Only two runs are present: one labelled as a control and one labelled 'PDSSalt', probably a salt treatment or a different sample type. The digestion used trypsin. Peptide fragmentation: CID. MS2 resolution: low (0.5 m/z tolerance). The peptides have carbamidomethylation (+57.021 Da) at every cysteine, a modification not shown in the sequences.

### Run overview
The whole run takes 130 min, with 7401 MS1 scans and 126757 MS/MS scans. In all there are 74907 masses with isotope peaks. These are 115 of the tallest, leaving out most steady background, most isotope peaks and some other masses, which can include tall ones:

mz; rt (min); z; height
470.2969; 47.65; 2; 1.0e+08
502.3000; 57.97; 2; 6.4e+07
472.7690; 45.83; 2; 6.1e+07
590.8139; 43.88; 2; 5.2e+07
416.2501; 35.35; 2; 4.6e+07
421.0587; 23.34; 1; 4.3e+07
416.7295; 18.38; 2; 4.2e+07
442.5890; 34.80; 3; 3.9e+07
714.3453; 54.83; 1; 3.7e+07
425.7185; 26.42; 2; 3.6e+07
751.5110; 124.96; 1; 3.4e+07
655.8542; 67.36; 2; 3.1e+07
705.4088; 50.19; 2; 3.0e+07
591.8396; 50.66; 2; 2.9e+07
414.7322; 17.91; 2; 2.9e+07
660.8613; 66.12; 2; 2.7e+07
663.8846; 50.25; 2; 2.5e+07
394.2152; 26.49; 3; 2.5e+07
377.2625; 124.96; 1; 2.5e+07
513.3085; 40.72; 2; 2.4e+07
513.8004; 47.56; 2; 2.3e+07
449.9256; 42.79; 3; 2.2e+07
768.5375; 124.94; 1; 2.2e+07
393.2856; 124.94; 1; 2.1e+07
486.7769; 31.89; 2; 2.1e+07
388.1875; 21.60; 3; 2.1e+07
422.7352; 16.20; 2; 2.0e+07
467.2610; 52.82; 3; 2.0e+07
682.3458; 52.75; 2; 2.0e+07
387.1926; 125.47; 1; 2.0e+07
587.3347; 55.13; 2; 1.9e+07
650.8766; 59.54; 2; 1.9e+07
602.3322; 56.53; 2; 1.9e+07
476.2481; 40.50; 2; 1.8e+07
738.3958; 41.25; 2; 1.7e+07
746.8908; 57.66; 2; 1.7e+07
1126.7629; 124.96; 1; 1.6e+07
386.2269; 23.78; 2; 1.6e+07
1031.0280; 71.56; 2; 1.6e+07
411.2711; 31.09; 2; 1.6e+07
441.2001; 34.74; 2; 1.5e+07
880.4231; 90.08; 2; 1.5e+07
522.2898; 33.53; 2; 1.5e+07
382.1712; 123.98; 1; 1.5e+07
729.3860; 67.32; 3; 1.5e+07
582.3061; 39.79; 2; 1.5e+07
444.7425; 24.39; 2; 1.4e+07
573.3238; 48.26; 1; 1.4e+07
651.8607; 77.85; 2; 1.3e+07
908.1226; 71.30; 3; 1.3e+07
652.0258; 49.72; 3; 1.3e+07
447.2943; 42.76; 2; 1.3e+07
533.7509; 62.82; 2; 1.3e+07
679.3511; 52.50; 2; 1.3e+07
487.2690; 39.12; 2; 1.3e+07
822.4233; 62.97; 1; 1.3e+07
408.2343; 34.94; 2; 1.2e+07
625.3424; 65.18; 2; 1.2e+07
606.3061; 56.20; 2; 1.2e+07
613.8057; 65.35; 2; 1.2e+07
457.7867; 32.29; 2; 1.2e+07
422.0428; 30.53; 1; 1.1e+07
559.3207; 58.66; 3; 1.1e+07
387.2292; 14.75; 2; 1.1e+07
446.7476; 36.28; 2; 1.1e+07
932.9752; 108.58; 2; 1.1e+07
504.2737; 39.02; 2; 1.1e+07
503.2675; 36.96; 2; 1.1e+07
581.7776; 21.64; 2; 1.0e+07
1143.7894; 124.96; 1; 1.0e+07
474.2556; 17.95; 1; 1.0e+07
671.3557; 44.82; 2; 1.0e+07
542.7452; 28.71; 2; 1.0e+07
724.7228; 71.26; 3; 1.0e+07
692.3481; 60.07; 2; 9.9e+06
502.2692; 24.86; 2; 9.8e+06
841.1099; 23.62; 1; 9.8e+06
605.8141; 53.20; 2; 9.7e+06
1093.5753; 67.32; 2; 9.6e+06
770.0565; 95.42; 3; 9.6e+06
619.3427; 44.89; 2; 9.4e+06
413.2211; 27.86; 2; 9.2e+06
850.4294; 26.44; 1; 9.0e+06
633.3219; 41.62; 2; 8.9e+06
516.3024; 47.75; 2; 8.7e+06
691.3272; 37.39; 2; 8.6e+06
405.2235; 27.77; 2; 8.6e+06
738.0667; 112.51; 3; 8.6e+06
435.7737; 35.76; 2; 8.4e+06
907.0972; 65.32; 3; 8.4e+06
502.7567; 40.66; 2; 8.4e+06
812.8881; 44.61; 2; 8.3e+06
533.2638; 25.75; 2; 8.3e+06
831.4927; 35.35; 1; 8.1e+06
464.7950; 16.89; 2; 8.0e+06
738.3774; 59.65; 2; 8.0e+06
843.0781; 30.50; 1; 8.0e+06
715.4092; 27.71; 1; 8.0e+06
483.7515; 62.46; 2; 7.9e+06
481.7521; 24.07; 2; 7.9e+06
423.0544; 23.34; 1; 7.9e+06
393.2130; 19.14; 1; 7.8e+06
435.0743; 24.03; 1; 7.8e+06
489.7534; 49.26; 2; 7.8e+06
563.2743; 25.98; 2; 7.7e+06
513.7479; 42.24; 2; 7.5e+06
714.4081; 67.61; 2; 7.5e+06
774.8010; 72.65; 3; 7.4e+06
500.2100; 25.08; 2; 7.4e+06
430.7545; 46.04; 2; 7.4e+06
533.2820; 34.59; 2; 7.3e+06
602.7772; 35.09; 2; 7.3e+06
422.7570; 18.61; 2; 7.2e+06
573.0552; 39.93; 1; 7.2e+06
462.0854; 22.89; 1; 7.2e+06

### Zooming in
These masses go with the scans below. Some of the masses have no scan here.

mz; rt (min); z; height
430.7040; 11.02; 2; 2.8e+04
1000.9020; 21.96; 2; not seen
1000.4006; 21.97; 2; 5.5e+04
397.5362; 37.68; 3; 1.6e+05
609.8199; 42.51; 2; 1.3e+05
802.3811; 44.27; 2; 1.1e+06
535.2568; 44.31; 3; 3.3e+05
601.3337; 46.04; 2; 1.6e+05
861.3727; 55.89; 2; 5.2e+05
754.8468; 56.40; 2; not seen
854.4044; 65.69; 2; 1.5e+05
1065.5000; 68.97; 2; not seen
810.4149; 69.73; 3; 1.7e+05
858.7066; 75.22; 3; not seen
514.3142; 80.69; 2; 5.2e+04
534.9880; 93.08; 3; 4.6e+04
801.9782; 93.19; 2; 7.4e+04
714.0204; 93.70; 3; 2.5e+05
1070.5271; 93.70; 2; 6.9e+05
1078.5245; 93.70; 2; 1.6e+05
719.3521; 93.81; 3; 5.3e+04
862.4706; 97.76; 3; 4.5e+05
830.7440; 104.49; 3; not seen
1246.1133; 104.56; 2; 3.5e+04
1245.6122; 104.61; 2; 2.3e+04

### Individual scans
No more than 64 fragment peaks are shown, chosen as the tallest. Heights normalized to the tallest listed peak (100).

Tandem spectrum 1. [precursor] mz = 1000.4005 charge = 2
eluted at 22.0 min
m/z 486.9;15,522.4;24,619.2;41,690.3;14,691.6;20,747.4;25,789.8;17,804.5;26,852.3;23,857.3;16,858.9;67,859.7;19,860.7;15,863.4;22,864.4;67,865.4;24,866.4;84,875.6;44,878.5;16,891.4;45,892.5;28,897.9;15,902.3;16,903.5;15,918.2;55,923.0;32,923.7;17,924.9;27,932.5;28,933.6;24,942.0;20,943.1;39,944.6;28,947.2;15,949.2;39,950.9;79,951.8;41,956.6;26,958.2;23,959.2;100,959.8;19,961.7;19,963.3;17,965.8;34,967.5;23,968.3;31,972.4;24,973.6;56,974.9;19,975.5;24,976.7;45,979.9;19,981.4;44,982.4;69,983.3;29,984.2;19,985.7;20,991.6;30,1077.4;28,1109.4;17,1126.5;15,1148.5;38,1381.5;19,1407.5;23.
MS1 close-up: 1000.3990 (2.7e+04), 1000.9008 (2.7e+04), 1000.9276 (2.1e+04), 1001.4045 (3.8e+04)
Rank 1: SYGGGGGGSGDAADSGGASDGAGGR (90%)
Explained peaks:
  619.2 y7
  690.3 y8
  747.4 y9
  804.5 y10
  891.4 y11
  1077.4 y13
  1148.5 y14
  1407.5 y17
  789.8 y20 2+
  875.6 y23 2+
  852.3 b11
  1109.4 b14
  1381.5 b18
  991.6 parent-H2O 2+
  892.5 y11 M+1

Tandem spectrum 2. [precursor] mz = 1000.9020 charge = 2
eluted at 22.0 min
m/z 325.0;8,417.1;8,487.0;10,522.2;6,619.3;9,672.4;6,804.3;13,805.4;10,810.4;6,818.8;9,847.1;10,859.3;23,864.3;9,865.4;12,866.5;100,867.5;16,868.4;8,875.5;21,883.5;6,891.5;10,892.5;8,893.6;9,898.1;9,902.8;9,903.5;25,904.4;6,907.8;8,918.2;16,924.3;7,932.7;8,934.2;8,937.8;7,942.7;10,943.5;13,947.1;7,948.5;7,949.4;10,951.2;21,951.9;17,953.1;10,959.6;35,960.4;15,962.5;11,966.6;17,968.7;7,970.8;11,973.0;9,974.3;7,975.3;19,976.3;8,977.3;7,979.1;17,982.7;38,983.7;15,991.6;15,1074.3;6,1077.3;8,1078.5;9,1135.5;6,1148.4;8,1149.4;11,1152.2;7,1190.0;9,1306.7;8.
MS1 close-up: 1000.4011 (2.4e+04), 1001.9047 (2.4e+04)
Rank 1: SYGGGGGGSGDAADSGGASDGAGGR picked at isotope +1 (90%)
Explained peaks:
  417.1 y5
  619.3 y7
  804.3 y10
  891.5 y11
  1077.3 y13
  1148.4 y14
  847.1 y22 2+
  875.5 y23 2+
  672.4 y8-H2O
  866.5 y23-H2O 2+
  991.6 parent-H2O 2+

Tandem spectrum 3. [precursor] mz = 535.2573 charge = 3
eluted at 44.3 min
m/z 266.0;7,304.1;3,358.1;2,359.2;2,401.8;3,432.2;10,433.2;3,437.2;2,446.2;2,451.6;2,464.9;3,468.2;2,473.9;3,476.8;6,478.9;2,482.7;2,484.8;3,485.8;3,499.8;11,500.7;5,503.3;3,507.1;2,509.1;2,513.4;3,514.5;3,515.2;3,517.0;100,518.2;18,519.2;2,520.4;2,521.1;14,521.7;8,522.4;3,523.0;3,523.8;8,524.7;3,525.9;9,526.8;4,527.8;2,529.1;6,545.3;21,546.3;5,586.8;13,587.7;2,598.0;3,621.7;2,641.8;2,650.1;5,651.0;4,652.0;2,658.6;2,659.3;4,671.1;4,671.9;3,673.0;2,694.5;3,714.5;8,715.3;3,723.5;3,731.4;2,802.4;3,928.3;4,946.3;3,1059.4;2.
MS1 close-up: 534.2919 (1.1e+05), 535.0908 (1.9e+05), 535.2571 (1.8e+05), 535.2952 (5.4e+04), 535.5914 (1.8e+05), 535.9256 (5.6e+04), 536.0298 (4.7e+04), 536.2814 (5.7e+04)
Rank 1: SAQADEEAGSLLQER (99%)
Explained peaks:
  304.1 y2
  432.2 y3
  545.3 y4
  437.2 y8 2+
  659.3 y12 2+
  723.5 y13 2+
  358.1 b4
  731.4 b7
  946.3 b10
  1059.4 b11
  586.8 b12 2+
  714.5 y13-H2O 2+
  521.1 b11-H2O 2+
  433.2 y3 M+1
  546.3 y4 M+1

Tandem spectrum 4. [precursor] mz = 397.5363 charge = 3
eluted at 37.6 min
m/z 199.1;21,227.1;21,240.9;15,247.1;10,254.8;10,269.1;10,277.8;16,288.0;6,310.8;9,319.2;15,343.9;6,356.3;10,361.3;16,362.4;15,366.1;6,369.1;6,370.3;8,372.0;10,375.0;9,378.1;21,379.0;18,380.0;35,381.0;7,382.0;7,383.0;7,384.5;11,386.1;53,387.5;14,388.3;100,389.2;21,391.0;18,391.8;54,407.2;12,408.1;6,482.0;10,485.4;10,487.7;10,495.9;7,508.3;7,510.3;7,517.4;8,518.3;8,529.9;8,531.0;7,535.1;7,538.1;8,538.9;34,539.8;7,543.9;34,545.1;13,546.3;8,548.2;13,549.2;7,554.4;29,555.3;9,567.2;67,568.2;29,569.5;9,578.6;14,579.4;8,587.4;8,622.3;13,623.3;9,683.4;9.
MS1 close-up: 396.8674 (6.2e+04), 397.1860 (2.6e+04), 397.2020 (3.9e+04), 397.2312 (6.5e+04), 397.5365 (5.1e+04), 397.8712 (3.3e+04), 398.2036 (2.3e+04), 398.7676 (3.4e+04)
Rank 1: NNHAAEFFLK (99%)
Explained peaks:
  407.2 y3
  554.4 y4
  683.4 y5
  482.0 y8 2+
  538.9 y9 2+
  366.1 b3
  508.3 b5
  254.8 b5 2+
  319.2 b6 2+
  391.8 parent-H2O 3+
  555.3 y4 M+1

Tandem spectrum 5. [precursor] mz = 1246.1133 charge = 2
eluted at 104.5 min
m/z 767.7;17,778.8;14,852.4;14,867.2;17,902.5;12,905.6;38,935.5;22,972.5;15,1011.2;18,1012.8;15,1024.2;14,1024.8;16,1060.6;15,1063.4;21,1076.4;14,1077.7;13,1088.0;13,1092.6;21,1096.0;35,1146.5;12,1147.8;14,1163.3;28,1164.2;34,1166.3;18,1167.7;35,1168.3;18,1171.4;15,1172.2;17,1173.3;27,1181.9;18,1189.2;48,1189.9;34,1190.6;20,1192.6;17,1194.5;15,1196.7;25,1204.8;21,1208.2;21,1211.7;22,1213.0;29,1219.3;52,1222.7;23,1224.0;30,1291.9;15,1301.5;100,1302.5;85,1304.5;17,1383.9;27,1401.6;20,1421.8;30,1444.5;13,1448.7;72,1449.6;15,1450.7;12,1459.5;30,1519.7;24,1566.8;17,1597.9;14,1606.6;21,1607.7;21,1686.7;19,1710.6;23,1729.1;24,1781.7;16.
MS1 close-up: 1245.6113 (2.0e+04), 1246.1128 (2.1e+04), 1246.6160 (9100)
Rank 1: NLEDLWLSAFPIGTEWENIDK picked at isotope +1 (65%)
Explained peaks:
  1301.5 y11
  1448.7 y12
  1519.7 y13
  1606.6 y14
  1686.7 b15
  1302.5 y11 M+1
  1449.6 y12 M+1
  1607.7 y14 M+1

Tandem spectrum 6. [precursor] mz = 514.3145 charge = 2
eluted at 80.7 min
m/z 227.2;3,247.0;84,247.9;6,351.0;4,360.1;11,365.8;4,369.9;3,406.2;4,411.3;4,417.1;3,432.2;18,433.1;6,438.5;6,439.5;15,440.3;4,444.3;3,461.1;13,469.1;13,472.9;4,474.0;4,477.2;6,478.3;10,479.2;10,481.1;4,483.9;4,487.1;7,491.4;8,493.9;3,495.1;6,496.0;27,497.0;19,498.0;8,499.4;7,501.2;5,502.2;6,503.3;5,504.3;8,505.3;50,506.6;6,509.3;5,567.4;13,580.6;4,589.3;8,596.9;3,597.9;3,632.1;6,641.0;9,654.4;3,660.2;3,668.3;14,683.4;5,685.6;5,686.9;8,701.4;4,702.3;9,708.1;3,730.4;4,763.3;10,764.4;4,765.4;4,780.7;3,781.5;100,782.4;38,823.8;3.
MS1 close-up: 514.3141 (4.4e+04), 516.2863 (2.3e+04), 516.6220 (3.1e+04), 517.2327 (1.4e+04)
Rank 1: LLVIQTLPM (99%)
Explained peaks:
  247.0 y2
  360.1 y3
  461.1 y4
  589.3 y5
  702.3 y6
  227.2 b2
  439.5 b4
  567.4 b5
  668.3 b6
  781.5 b7
  763.3 b7-H2O
  505.3 parent-H2O 2+
  782.4 b7 M+1

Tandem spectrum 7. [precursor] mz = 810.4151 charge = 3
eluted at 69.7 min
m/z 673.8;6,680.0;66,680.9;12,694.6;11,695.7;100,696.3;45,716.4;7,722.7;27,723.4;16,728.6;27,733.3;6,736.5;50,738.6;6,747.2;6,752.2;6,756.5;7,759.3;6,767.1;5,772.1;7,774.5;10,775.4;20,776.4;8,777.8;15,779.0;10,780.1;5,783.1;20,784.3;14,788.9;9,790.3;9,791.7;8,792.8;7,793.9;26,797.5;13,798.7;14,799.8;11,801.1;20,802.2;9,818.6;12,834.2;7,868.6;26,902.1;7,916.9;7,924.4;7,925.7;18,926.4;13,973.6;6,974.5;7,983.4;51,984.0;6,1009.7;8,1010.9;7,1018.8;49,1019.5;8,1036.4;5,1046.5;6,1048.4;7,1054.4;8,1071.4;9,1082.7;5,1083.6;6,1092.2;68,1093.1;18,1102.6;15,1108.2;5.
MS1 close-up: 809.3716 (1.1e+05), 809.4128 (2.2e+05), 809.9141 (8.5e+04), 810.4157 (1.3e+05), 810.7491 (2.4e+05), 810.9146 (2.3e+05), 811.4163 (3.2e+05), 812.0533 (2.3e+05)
Rank 1: VFFANDTYLPSQMPAALKPYR (99%)
Explained peaks:
  818.6 y7
  680.0 y12 2+
  736.5 y13 2+
  926.4 y16 2+
  983.4 y17 2+
  1018.8 y18 2+
  1092.2 y19 2+
  1071.4 b9
  868.6 y15 2+ or b16-H2O 2+

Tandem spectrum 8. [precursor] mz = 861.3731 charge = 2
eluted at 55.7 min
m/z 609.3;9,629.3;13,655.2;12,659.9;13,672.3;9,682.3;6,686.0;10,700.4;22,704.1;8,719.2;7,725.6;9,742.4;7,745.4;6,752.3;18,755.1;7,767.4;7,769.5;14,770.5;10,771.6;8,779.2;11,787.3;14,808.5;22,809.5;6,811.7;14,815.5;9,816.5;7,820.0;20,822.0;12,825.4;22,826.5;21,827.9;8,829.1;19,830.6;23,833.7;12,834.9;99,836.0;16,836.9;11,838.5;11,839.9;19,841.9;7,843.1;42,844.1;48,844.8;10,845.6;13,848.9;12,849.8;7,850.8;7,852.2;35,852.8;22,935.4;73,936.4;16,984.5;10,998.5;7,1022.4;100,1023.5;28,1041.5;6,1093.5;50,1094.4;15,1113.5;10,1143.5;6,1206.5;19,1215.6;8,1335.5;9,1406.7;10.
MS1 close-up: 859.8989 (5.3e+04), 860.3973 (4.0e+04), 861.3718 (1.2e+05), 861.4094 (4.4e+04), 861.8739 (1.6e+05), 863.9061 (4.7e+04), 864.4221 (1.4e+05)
Rank 1: WEAELASPNDDGFDR (99%)
Explained peaks:
  609.3 y5
  935.4 y8
  1022.4 y9
  1093.5 y10
  1206.5 y11
  1335.5 y12
  1406.7 y13
  704.1 y13 2+
  629.3 b5
  700.4 b6
  787.3 b7
  998.5 b9
  1113.5 b10
  682.3 b6-H2O
  672.3 a6
  852.2 parent-H2O 2+
  936.4 y8 M+1
  1023.5 y9 M+1
  1094.4 y10 M+1

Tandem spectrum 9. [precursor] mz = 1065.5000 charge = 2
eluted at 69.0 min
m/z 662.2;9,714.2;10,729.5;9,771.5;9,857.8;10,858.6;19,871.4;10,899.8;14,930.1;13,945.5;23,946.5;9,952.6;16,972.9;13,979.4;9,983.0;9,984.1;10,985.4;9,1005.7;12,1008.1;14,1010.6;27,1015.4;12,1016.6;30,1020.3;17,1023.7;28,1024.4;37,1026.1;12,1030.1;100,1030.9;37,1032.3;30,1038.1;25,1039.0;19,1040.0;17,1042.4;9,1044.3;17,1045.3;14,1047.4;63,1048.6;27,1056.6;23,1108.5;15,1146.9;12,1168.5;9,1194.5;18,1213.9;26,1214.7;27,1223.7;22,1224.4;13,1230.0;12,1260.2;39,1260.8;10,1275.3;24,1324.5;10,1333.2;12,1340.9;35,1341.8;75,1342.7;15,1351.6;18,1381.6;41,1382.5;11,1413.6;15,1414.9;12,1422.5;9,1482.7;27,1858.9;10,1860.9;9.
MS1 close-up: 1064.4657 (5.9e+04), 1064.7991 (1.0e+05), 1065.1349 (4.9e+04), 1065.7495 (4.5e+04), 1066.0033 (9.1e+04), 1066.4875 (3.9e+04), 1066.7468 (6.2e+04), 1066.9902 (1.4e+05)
Rank 1: QGFSDLTGTDYSEGAIELAR (90%)
Explained peaks:
  729.5 y7
  858.6 y8
  945.5 y9
  1108.5 y10
  1223.7 y11
  1324.5 y12
  1381.6 y13
  1482.7 y14
  1168.5 b11-NH3
  1056.6 parent-H2O 2+
  946.5 y9 M+1
  1382.5 y13 M+1

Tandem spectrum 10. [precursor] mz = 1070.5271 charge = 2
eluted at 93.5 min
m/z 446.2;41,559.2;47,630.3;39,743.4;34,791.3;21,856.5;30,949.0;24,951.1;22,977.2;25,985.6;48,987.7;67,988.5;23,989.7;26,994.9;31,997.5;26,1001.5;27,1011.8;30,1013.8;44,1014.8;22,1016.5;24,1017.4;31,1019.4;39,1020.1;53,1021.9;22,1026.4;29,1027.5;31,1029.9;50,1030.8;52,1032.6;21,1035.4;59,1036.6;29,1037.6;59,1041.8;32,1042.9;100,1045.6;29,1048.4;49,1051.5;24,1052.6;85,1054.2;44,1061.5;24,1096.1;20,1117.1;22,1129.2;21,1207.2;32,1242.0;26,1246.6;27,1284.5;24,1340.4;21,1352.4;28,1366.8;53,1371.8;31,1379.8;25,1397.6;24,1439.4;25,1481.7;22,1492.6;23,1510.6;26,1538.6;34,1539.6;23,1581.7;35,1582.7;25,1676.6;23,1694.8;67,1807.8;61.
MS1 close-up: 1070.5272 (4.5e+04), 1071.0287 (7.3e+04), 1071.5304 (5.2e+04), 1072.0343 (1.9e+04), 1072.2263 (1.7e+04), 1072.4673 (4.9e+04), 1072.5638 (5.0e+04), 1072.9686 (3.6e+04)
Rank 1: AVAGDTSGDYESMLLALLGKE (99%)
Explained peaks:
  446.2 y4
  559.2 y5
  630.3 y6
  743.4 y7
  856.5 y8
  987.7 y9
  1366.8 y12
  1481.7 y13
  1538.6 y14
  985.6 y19 2+
  1035.4 y20 2+
  1284.5 b13
  1397.6 b14
  1510.6 b15
  1581.7 b16
  1694.8 b17
  1807.8 b18
  1048.4 b11-H2O
  1492.6 b15-H2O
  1676.6 b17-H2O
  1061.5 parent-H2O 2+
  988.5 y9 M+1
  1539.6 y14 M+1
  1582.7 b16 M+1

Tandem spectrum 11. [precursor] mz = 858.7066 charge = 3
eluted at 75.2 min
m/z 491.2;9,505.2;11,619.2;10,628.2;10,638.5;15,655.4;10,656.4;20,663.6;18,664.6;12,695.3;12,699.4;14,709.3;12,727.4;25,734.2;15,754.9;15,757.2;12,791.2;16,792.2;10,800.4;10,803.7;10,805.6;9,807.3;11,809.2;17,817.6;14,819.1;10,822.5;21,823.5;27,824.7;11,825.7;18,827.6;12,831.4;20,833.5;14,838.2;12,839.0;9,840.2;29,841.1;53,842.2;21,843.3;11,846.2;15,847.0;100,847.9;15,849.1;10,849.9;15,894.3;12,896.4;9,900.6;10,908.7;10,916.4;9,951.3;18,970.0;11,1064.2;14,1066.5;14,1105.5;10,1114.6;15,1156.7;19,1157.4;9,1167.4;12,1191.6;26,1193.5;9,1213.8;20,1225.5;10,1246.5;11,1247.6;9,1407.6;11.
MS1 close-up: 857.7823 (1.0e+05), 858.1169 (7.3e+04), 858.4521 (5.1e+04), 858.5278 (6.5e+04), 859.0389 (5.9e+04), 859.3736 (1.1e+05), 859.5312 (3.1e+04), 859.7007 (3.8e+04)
Rank 1: QCSELFEGLETLTDCGGGDGTTAR (90%)
Explained peaks:
  734.2 y8
  791.2 y9
  1066.5 y11
  1167.4 y12
  841.1 y17 2+
  894.3 b7
  1193.5 b10
  1407.6 b12
  754.9 b13 2+
  1114.6 b21 2+
  505.2 y5 or b4
  951.3 y10 or b8
  1064.2 b9 or b20 2+
  792.2 y9 M+1

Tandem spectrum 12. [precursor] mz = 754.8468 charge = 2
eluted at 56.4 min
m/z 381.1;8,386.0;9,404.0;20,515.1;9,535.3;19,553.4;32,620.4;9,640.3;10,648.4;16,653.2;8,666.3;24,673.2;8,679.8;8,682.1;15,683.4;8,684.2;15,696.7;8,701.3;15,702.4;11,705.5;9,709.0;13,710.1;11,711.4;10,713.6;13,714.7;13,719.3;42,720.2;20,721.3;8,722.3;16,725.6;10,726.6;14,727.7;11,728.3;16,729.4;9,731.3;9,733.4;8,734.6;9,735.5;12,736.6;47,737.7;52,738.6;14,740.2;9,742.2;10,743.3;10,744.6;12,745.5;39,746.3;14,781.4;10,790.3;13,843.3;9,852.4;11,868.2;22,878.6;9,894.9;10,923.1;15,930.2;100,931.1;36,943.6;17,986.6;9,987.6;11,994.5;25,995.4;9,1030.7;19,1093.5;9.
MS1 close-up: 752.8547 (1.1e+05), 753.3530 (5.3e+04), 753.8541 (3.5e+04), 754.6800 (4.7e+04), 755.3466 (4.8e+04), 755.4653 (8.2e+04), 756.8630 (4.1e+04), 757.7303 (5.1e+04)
Rank 1: NDDAVAAAEEAAFSK (90%)
Explained peaks:
  381.1 y3
  781.4 y7
  852.4 y8
  994.5 y10
  1093.5 y11
  515.1 b5
  728.3 b8
  986.6 b10
  640.3 y13 2+ or b7-NH3
  745.5 parent-H2O 2+
  729.4 b8 M+1
  995.4 y10 M+1

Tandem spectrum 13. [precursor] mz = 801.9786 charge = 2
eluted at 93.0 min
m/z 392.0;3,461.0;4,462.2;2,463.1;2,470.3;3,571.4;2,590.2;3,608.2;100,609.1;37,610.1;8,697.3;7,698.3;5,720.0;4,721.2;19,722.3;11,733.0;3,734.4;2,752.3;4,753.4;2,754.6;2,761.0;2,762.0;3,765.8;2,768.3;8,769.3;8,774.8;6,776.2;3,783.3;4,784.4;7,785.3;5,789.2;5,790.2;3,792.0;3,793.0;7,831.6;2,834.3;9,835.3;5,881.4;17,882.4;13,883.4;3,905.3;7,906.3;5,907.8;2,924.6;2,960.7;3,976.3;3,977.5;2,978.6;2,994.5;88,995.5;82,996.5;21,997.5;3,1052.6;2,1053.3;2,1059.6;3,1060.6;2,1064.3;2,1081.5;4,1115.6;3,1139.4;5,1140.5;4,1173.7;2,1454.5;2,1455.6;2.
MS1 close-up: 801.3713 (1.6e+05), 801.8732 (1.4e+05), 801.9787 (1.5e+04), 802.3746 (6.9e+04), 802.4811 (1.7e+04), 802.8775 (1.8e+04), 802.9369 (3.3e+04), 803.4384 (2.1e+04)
Rank 1: VPSFLVEFITPIIK (90%)
Explained peaks:
  470.3 y4
  571.4 y5
  831.6 y7
  960.7 y8
  1059.6 y9
  1115.6 b10-H2O
  793.0 parent-H2O 2+
  1060.6 y9 M+1

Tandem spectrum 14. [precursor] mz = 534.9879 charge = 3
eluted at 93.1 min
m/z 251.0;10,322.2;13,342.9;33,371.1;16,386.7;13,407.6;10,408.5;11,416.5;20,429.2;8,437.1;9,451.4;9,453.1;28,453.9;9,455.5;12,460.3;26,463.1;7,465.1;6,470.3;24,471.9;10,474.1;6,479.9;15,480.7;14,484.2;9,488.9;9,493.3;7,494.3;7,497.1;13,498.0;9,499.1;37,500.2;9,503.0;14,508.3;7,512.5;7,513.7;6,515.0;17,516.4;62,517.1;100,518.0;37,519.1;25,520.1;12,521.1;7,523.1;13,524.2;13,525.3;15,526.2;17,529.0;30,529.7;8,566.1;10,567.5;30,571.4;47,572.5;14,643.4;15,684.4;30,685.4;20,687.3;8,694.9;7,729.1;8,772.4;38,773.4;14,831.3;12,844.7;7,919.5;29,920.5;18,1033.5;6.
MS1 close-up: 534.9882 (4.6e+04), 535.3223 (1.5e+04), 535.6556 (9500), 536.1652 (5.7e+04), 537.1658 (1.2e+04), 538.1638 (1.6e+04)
Rank 1: VPSFLVEFITPIIK (90%)
Explained peaks:
  470.3 y4
  571.4 y5
  684.4 y6
  342.9 y6 2+
  416.5 y7 2+
  643.4 b6
  772.4 b7
  386.7 b7 2+
  919.5 b8
  460.3 b8 2+
  517.1 b9 2+
  567.5 b10 2+
  729.1 b13 2+
  694.9 y12-H2O 2+
  451.4 b8-H2O 2+
  529.0 parent-H2O 3+
  572.5 y5 M+1
  773.4 b7 M+1
  920.5 b8 M+1

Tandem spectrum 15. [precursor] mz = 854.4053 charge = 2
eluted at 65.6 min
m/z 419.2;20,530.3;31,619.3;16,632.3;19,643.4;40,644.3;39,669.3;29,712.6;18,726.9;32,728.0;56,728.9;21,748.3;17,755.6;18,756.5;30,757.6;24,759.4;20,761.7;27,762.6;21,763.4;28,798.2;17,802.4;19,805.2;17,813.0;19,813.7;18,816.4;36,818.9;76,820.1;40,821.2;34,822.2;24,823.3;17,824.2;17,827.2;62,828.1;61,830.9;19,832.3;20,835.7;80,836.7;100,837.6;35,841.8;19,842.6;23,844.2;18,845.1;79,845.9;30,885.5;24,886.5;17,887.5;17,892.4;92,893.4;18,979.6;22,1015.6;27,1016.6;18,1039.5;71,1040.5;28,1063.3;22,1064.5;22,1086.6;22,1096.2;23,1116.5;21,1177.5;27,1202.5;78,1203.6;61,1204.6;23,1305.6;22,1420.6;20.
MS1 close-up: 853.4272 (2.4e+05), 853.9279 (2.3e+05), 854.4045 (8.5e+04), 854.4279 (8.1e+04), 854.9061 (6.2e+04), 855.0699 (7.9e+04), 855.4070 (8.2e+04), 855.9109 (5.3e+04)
Rank 1: ALASYYFGSEEAMIR (99%)
Explained peaks:
  419.2 y3
  619.3 y5
  748.3 y6
  892.4 y8
  1039.5 y9
  1202.5 y10
  726.9 y12 2+
  818.9 y14 2+
  669.3 b6
  816.4 b7
  1420.6 b13
  845.1 parent-H2O 2+
  893.4 y8 M+1
  1040.5 y9 M+1
  1203.6 y10 M+1

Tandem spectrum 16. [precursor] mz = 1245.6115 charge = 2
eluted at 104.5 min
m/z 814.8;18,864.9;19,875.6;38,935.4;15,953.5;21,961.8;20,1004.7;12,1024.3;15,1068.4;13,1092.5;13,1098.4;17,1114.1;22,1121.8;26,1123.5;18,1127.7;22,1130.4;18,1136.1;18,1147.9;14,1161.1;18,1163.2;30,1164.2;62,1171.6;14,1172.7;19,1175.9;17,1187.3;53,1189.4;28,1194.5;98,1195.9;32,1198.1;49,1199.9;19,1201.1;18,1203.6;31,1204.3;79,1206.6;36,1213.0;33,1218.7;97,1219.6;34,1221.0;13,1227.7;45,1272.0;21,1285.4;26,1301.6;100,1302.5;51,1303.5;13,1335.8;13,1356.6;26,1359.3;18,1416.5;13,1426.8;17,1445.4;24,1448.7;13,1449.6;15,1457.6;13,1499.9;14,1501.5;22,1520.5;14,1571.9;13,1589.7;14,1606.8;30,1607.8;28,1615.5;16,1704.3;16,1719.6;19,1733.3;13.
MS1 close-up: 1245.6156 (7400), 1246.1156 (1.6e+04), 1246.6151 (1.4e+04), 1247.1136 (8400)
Rank 1: NLEDLWLSAFPIGTEWENIDK (90%)
Explained peaks:
  1204.3 y10
  1301.6 y11
  1448.7 y12
  1606.8 y14
  1719.6 y15
  1189.4 b10
  1024.3 b9-H2O
  1171.6 b10-H2O
  953.5 b8-H2O or y16 2+
  1302.5 y11 M+1
  1607.8 y14 M+1

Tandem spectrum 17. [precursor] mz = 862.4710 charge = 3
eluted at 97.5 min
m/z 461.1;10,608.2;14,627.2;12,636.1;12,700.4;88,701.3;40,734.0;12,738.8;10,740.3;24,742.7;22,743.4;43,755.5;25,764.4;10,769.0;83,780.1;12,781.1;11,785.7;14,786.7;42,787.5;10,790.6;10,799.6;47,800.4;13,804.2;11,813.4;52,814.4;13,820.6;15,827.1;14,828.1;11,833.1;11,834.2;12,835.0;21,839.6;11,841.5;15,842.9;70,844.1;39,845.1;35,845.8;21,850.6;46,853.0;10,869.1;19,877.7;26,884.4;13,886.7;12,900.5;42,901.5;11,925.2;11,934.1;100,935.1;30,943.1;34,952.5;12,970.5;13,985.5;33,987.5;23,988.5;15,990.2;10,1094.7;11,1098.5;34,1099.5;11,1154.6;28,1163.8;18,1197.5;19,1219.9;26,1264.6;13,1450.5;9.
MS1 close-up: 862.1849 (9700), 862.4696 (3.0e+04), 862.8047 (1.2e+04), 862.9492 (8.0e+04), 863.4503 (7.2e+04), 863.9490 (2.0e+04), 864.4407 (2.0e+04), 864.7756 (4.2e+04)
Rank 1: SLEGIDKDSLLELALSSLPEDVLK picked at isotope +1 (90%)
Explained peaks:
  700.4 y6
  813.4 y7
  900.5 y8
  987.5 y9
  764.4 y14 2+
  820.6 y15 2+
  985.5 y18 2+
  743.4 b7
  799.6 b15 2+
  842.9 b16 2+
  886.7 b17 2+
  943.1 b18 2+
  1219.9 b23 2+
  970.5 y9-NH3
  790.6 b15-H2O 2+
  834.2 b16-H2O 2+
  934.1 b18-H2O 2+
  701.3 y6 M+1
  814.4 y7 M+1
  901.5 y8 M+1
  988.5 y9 M+1

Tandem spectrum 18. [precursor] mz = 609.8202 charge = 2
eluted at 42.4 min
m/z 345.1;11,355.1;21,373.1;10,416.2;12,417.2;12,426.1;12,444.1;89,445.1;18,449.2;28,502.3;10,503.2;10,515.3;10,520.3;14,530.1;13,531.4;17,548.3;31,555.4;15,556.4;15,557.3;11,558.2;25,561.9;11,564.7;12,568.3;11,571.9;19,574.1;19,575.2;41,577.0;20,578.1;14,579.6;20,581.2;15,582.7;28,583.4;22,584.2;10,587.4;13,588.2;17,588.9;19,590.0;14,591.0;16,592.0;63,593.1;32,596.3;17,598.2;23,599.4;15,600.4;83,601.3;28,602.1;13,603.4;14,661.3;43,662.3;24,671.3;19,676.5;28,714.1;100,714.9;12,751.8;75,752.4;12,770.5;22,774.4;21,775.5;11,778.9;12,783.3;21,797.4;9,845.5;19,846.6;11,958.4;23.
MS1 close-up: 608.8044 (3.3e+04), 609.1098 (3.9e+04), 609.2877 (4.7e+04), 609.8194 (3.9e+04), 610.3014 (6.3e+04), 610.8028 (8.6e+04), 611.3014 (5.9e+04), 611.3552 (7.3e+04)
Rank 1: VGGCALLVCAAK (99%)
Explained peaks:
  449.2 y4
  548.3 y5
  661.3 y6
  774.4 y7
  845.5 y8
  558.2 b6
  671.3 b7
  770.5 b8
  752.4 b8-H2O
  417.2 a5
  600.4 parent-H2O 2+
  662.3 y6 M+1
  775.5 y7 M+1
  846.6 y8 M+1

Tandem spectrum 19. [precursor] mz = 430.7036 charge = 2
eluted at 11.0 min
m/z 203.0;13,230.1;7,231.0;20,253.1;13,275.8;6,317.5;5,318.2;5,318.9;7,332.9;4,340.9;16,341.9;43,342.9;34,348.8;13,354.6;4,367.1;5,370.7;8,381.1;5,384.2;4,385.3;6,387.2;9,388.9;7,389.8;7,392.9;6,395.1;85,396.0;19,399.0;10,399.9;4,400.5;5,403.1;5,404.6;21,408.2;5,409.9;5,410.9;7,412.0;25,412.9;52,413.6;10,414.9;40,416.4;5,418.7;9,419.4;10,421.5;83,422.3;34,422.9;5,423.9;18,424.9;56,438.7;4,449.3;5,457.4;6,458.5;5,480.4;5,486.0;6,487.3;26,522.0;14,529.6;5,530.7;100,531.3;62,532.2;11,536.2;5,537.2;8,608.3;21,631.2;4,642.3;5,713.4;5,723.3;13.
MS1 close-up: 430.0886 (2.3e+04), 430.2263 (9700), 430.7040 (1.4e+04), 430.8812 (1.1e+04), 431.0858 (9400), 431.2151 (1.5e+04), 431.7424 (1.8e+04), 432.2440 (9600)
Rank 1: HDAAFSGR (70%)
Explained peaks:
  537.2 y5
  608.3 y6
  723.3 y7
  253.1 b2
  395.1 b4
  421.5 parent-H2O 2+
  396.0 b4 M+1

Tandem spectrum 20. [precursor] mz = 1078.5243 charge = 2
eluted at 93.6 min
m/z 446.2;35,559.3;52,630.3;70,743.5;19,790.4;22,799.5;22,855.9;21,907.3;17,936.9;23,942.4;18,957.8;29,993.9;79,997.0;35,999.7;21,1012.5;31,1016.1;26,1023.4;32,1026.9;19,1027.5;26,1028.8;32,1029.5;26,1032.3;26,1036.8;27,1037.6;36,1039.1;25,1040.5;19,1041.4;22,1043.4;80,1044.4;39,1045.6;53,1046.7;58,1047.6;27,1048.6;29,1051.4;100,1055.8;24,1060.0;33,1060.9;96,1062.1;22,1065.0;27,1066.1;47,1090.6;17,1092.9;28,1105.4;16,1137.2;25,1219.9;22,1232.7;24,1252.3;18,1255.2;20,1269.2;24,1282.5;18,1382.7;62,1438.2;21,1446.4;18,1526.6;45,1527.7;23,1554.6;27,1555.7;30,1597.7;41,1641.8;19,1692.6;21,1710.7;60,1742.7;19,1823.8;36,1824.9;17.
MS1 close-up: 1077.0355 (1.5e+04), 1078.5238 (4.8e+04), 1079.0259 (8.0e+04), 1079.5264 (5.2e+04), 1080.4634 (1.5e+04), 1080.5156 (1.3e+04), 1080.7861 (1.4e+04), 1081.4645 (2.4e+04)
Relative to scan 10, this peptide measures about 15.99 Da heavier. The peaks in common include that scan's y4, y5, y6 and y7. Moved by the same mass: scan 10's b15 to 1526.6, b16 to 1597.7, b17 to 1710.7, b18 to 1823.8, y12 to 1382.7.
Rank 1: AVAGDTSGDYESM[+15.9949]LLALLGKE (99%)
Explained peaks:
  446.2 y4
  559.3 y5
  630.3 y6
  743.5 y7
  1090.6 y10
  1382.7 y12
  1554.6 y14
  1641.8 y15
  1742.7 y16
  957.8 y18 2+
  993.9 y19 2+
  1043.4 y20 2+
  1526.6 b15
  1597.7 b16
  1710.7 b17
  1823.8 b18
  1282.5 b13-H2O
  1527.7 b15 M+1
  1555.7 y14 M+1
  1824.9 b18 M+1

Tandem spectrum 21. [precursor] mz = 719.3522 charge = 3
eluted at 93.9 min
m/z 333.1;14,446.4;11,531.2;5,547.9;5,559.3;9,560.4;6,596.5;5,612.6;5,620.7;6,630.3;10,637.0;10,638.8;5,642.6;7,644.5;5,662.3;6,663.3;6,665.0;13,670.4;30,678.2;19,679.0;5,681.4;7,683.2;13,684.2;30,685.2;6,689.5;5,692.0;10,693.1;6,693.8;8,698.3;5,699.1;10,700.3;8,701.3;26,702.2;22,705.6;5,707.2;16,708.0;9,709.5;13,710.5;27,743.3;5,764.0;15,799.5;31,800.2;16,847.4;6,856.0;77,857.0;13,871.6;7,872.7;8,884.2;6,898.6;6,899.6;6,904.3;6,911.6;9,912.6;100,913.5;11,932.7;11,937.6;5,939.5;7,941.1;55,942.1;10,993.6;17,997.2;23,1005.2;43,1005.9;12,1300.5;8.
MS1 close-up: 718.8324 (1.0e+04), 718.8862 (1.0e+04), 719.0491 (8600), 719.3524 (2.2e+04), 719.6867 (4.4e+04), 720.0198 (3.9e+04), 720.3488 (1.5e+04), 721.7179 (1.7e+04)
The same neutral mass as scan 20, in a different charge state and at about the same time. The peaks in common include scan 20's y4, y5, y6 and y19 2+.
Rank 1: AVAGDTSGDYESM[+15.9949]LLALLGKE (90%)
Explained peaks:
  333.1 y3
  446.4 y4
  559.3 y5
  630.3 y6
  692.0 y12 2+
  993.6 y19 2+
  937.6 b10
  1300.5 b13
  764.0 b15 2+
  799.5 b16 2+
  856.0 b17 2+
  912.6 b18 2+
  941.1 b19 2+
  1005.2 b20 2+

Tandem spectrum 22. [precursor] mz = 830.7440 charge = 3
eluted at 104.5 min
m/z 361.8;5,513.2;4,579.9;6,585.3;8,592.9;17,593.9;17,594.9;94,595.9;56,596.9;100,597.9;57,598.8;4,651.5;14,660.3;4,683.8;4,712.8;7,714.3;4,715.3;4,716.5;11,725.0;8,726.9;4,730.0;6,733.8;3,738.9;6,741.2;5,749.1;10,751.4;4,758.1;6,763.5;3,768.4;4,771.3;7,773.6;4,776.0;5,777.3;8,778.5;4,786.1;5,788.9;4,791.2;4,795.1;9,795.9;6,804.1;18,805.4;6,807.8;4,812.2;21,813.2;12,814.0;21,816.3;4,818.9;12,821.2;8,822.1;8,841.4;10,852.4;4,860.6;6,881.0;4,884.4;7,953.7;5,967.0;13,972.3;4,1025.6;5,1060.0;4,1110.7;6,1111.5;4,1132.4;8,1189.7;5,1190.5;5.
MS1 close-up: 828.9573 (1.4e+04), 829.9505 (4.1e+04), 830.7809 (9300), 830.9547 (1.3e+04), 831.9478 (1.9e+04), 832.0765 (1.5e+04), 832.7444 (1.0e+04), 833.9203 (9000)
Rank 1: NLEDLWLSAFPIGTEWENIDK (90%)
Explained peaks:
  651.5 y11 2+
  725.0 y12 2+
  804.1 y14 2+
  860.6 y15 2+
  585.3 b5
  771.3 b6
  884.4 b7
  1189.7 b10
  795.1 y14-H2O 2+
  1190.5 b10 M+1

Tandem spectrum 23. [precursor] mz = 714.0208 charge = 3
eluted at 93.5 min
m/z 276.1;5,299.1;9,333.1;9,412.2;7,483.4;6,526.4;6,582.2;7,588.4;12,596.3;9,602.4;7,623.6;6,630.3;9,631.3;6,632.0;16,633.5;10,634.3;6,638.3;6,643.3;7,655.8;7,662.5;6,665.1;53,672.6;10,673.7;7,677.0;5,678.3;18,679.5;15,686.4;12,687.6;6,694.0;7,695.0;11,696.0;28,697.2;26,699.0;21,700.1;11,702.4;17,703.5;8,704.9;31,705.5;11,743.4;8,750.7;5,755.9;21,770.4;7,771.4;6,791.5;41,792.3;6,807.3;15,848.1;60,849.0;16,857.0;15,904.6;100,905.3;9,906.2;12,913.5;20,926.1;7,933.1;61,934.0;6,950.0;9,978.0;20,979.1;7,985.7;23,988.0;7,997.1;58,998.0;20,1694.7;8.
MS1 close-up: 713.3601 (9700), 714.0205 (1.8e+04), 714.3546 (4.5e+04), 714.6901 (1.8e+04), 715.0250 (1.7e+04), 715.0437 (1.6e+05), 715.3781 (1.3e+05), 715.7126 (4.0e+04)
The same neutral mass as scan 10, at another charge and at about the same time. The peaks in common include scan 10's b17, y6, y7 and y19 2+.
Rank 1: AVAGDTSGDYESMLLALLGKE (90%)
Explained peaks:
  276.1 y2
  333.1 y3
  630.3 y6
  743.4 y7
  950.0 y18 2+
  985.7 y19 2+
  299.1 b4
  755.9 b15 2+
  791.5 b16 2+
  1694.7 b17
  848.1 b17 2+
  904.6 b18 2+
  933.1 b19 2+
  997.1 b20 2+
  988.0 b20-H2O 2+

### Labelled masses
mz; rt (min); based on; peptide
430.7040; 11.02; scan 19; HDAAFSGR (uncertain)
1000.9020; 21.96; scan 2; SYGGGGGGSGDAADSGGASDGAGGR picked at isotope +1
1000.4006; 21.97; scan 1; SYGGGGGGSGDAADSGGASDGAGGR
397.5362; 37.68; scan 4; NNHAAEFFLK
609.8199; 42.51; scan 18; VGGCALLVCAAK
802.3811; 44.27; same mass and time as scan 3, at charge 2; SAQADEEAGSLLQER
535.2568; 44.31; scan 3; SAQADEEAGSLLQER
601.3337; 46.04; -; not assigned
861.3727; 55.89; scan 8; WEAELASPNDDGFDR
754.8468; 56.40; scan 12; NDDAVAAAEEAAFSK
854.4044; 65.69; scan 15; ALASYYFGSEEAMIR
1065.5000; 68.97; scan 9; QGFSDLTGTDYSEGAIELAR
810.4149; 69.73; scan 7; VFFANDTYLPSQMPAALKPYR
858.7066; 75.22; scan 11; QCSELFEGLETLTDCGGGDGTTAR
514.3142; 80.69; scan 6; LLVIQTLPM
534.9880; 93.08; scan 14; VPSFLVEFITPIIK
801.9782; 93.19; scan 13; VPSFLVEFITPIIK
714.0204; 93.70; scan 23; AVAGDTSGDYESMLLALLGKE
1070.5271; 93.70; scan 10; AVAGDTSGDYESMLLALLGKE
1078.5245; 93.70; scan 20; AVAGDTSGDYESM[+15.9949]LLALLGKE
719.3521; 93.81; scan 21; AVAGDTSGDYESM[+15.9949]LLALLGKE
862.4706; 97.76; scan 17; SLEGIDKDSLLELALSSLPEDVLK picked at isotope +1
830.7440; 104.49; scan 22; NLEDLWLSAFPIGTEWENIDK
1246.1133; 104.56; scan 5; NLEDLWLSAFPIGTEWENIDK picked at isotope +1 (uncertain)
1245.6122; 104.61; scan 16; NLEDLWLSAFPIGTEWENIDK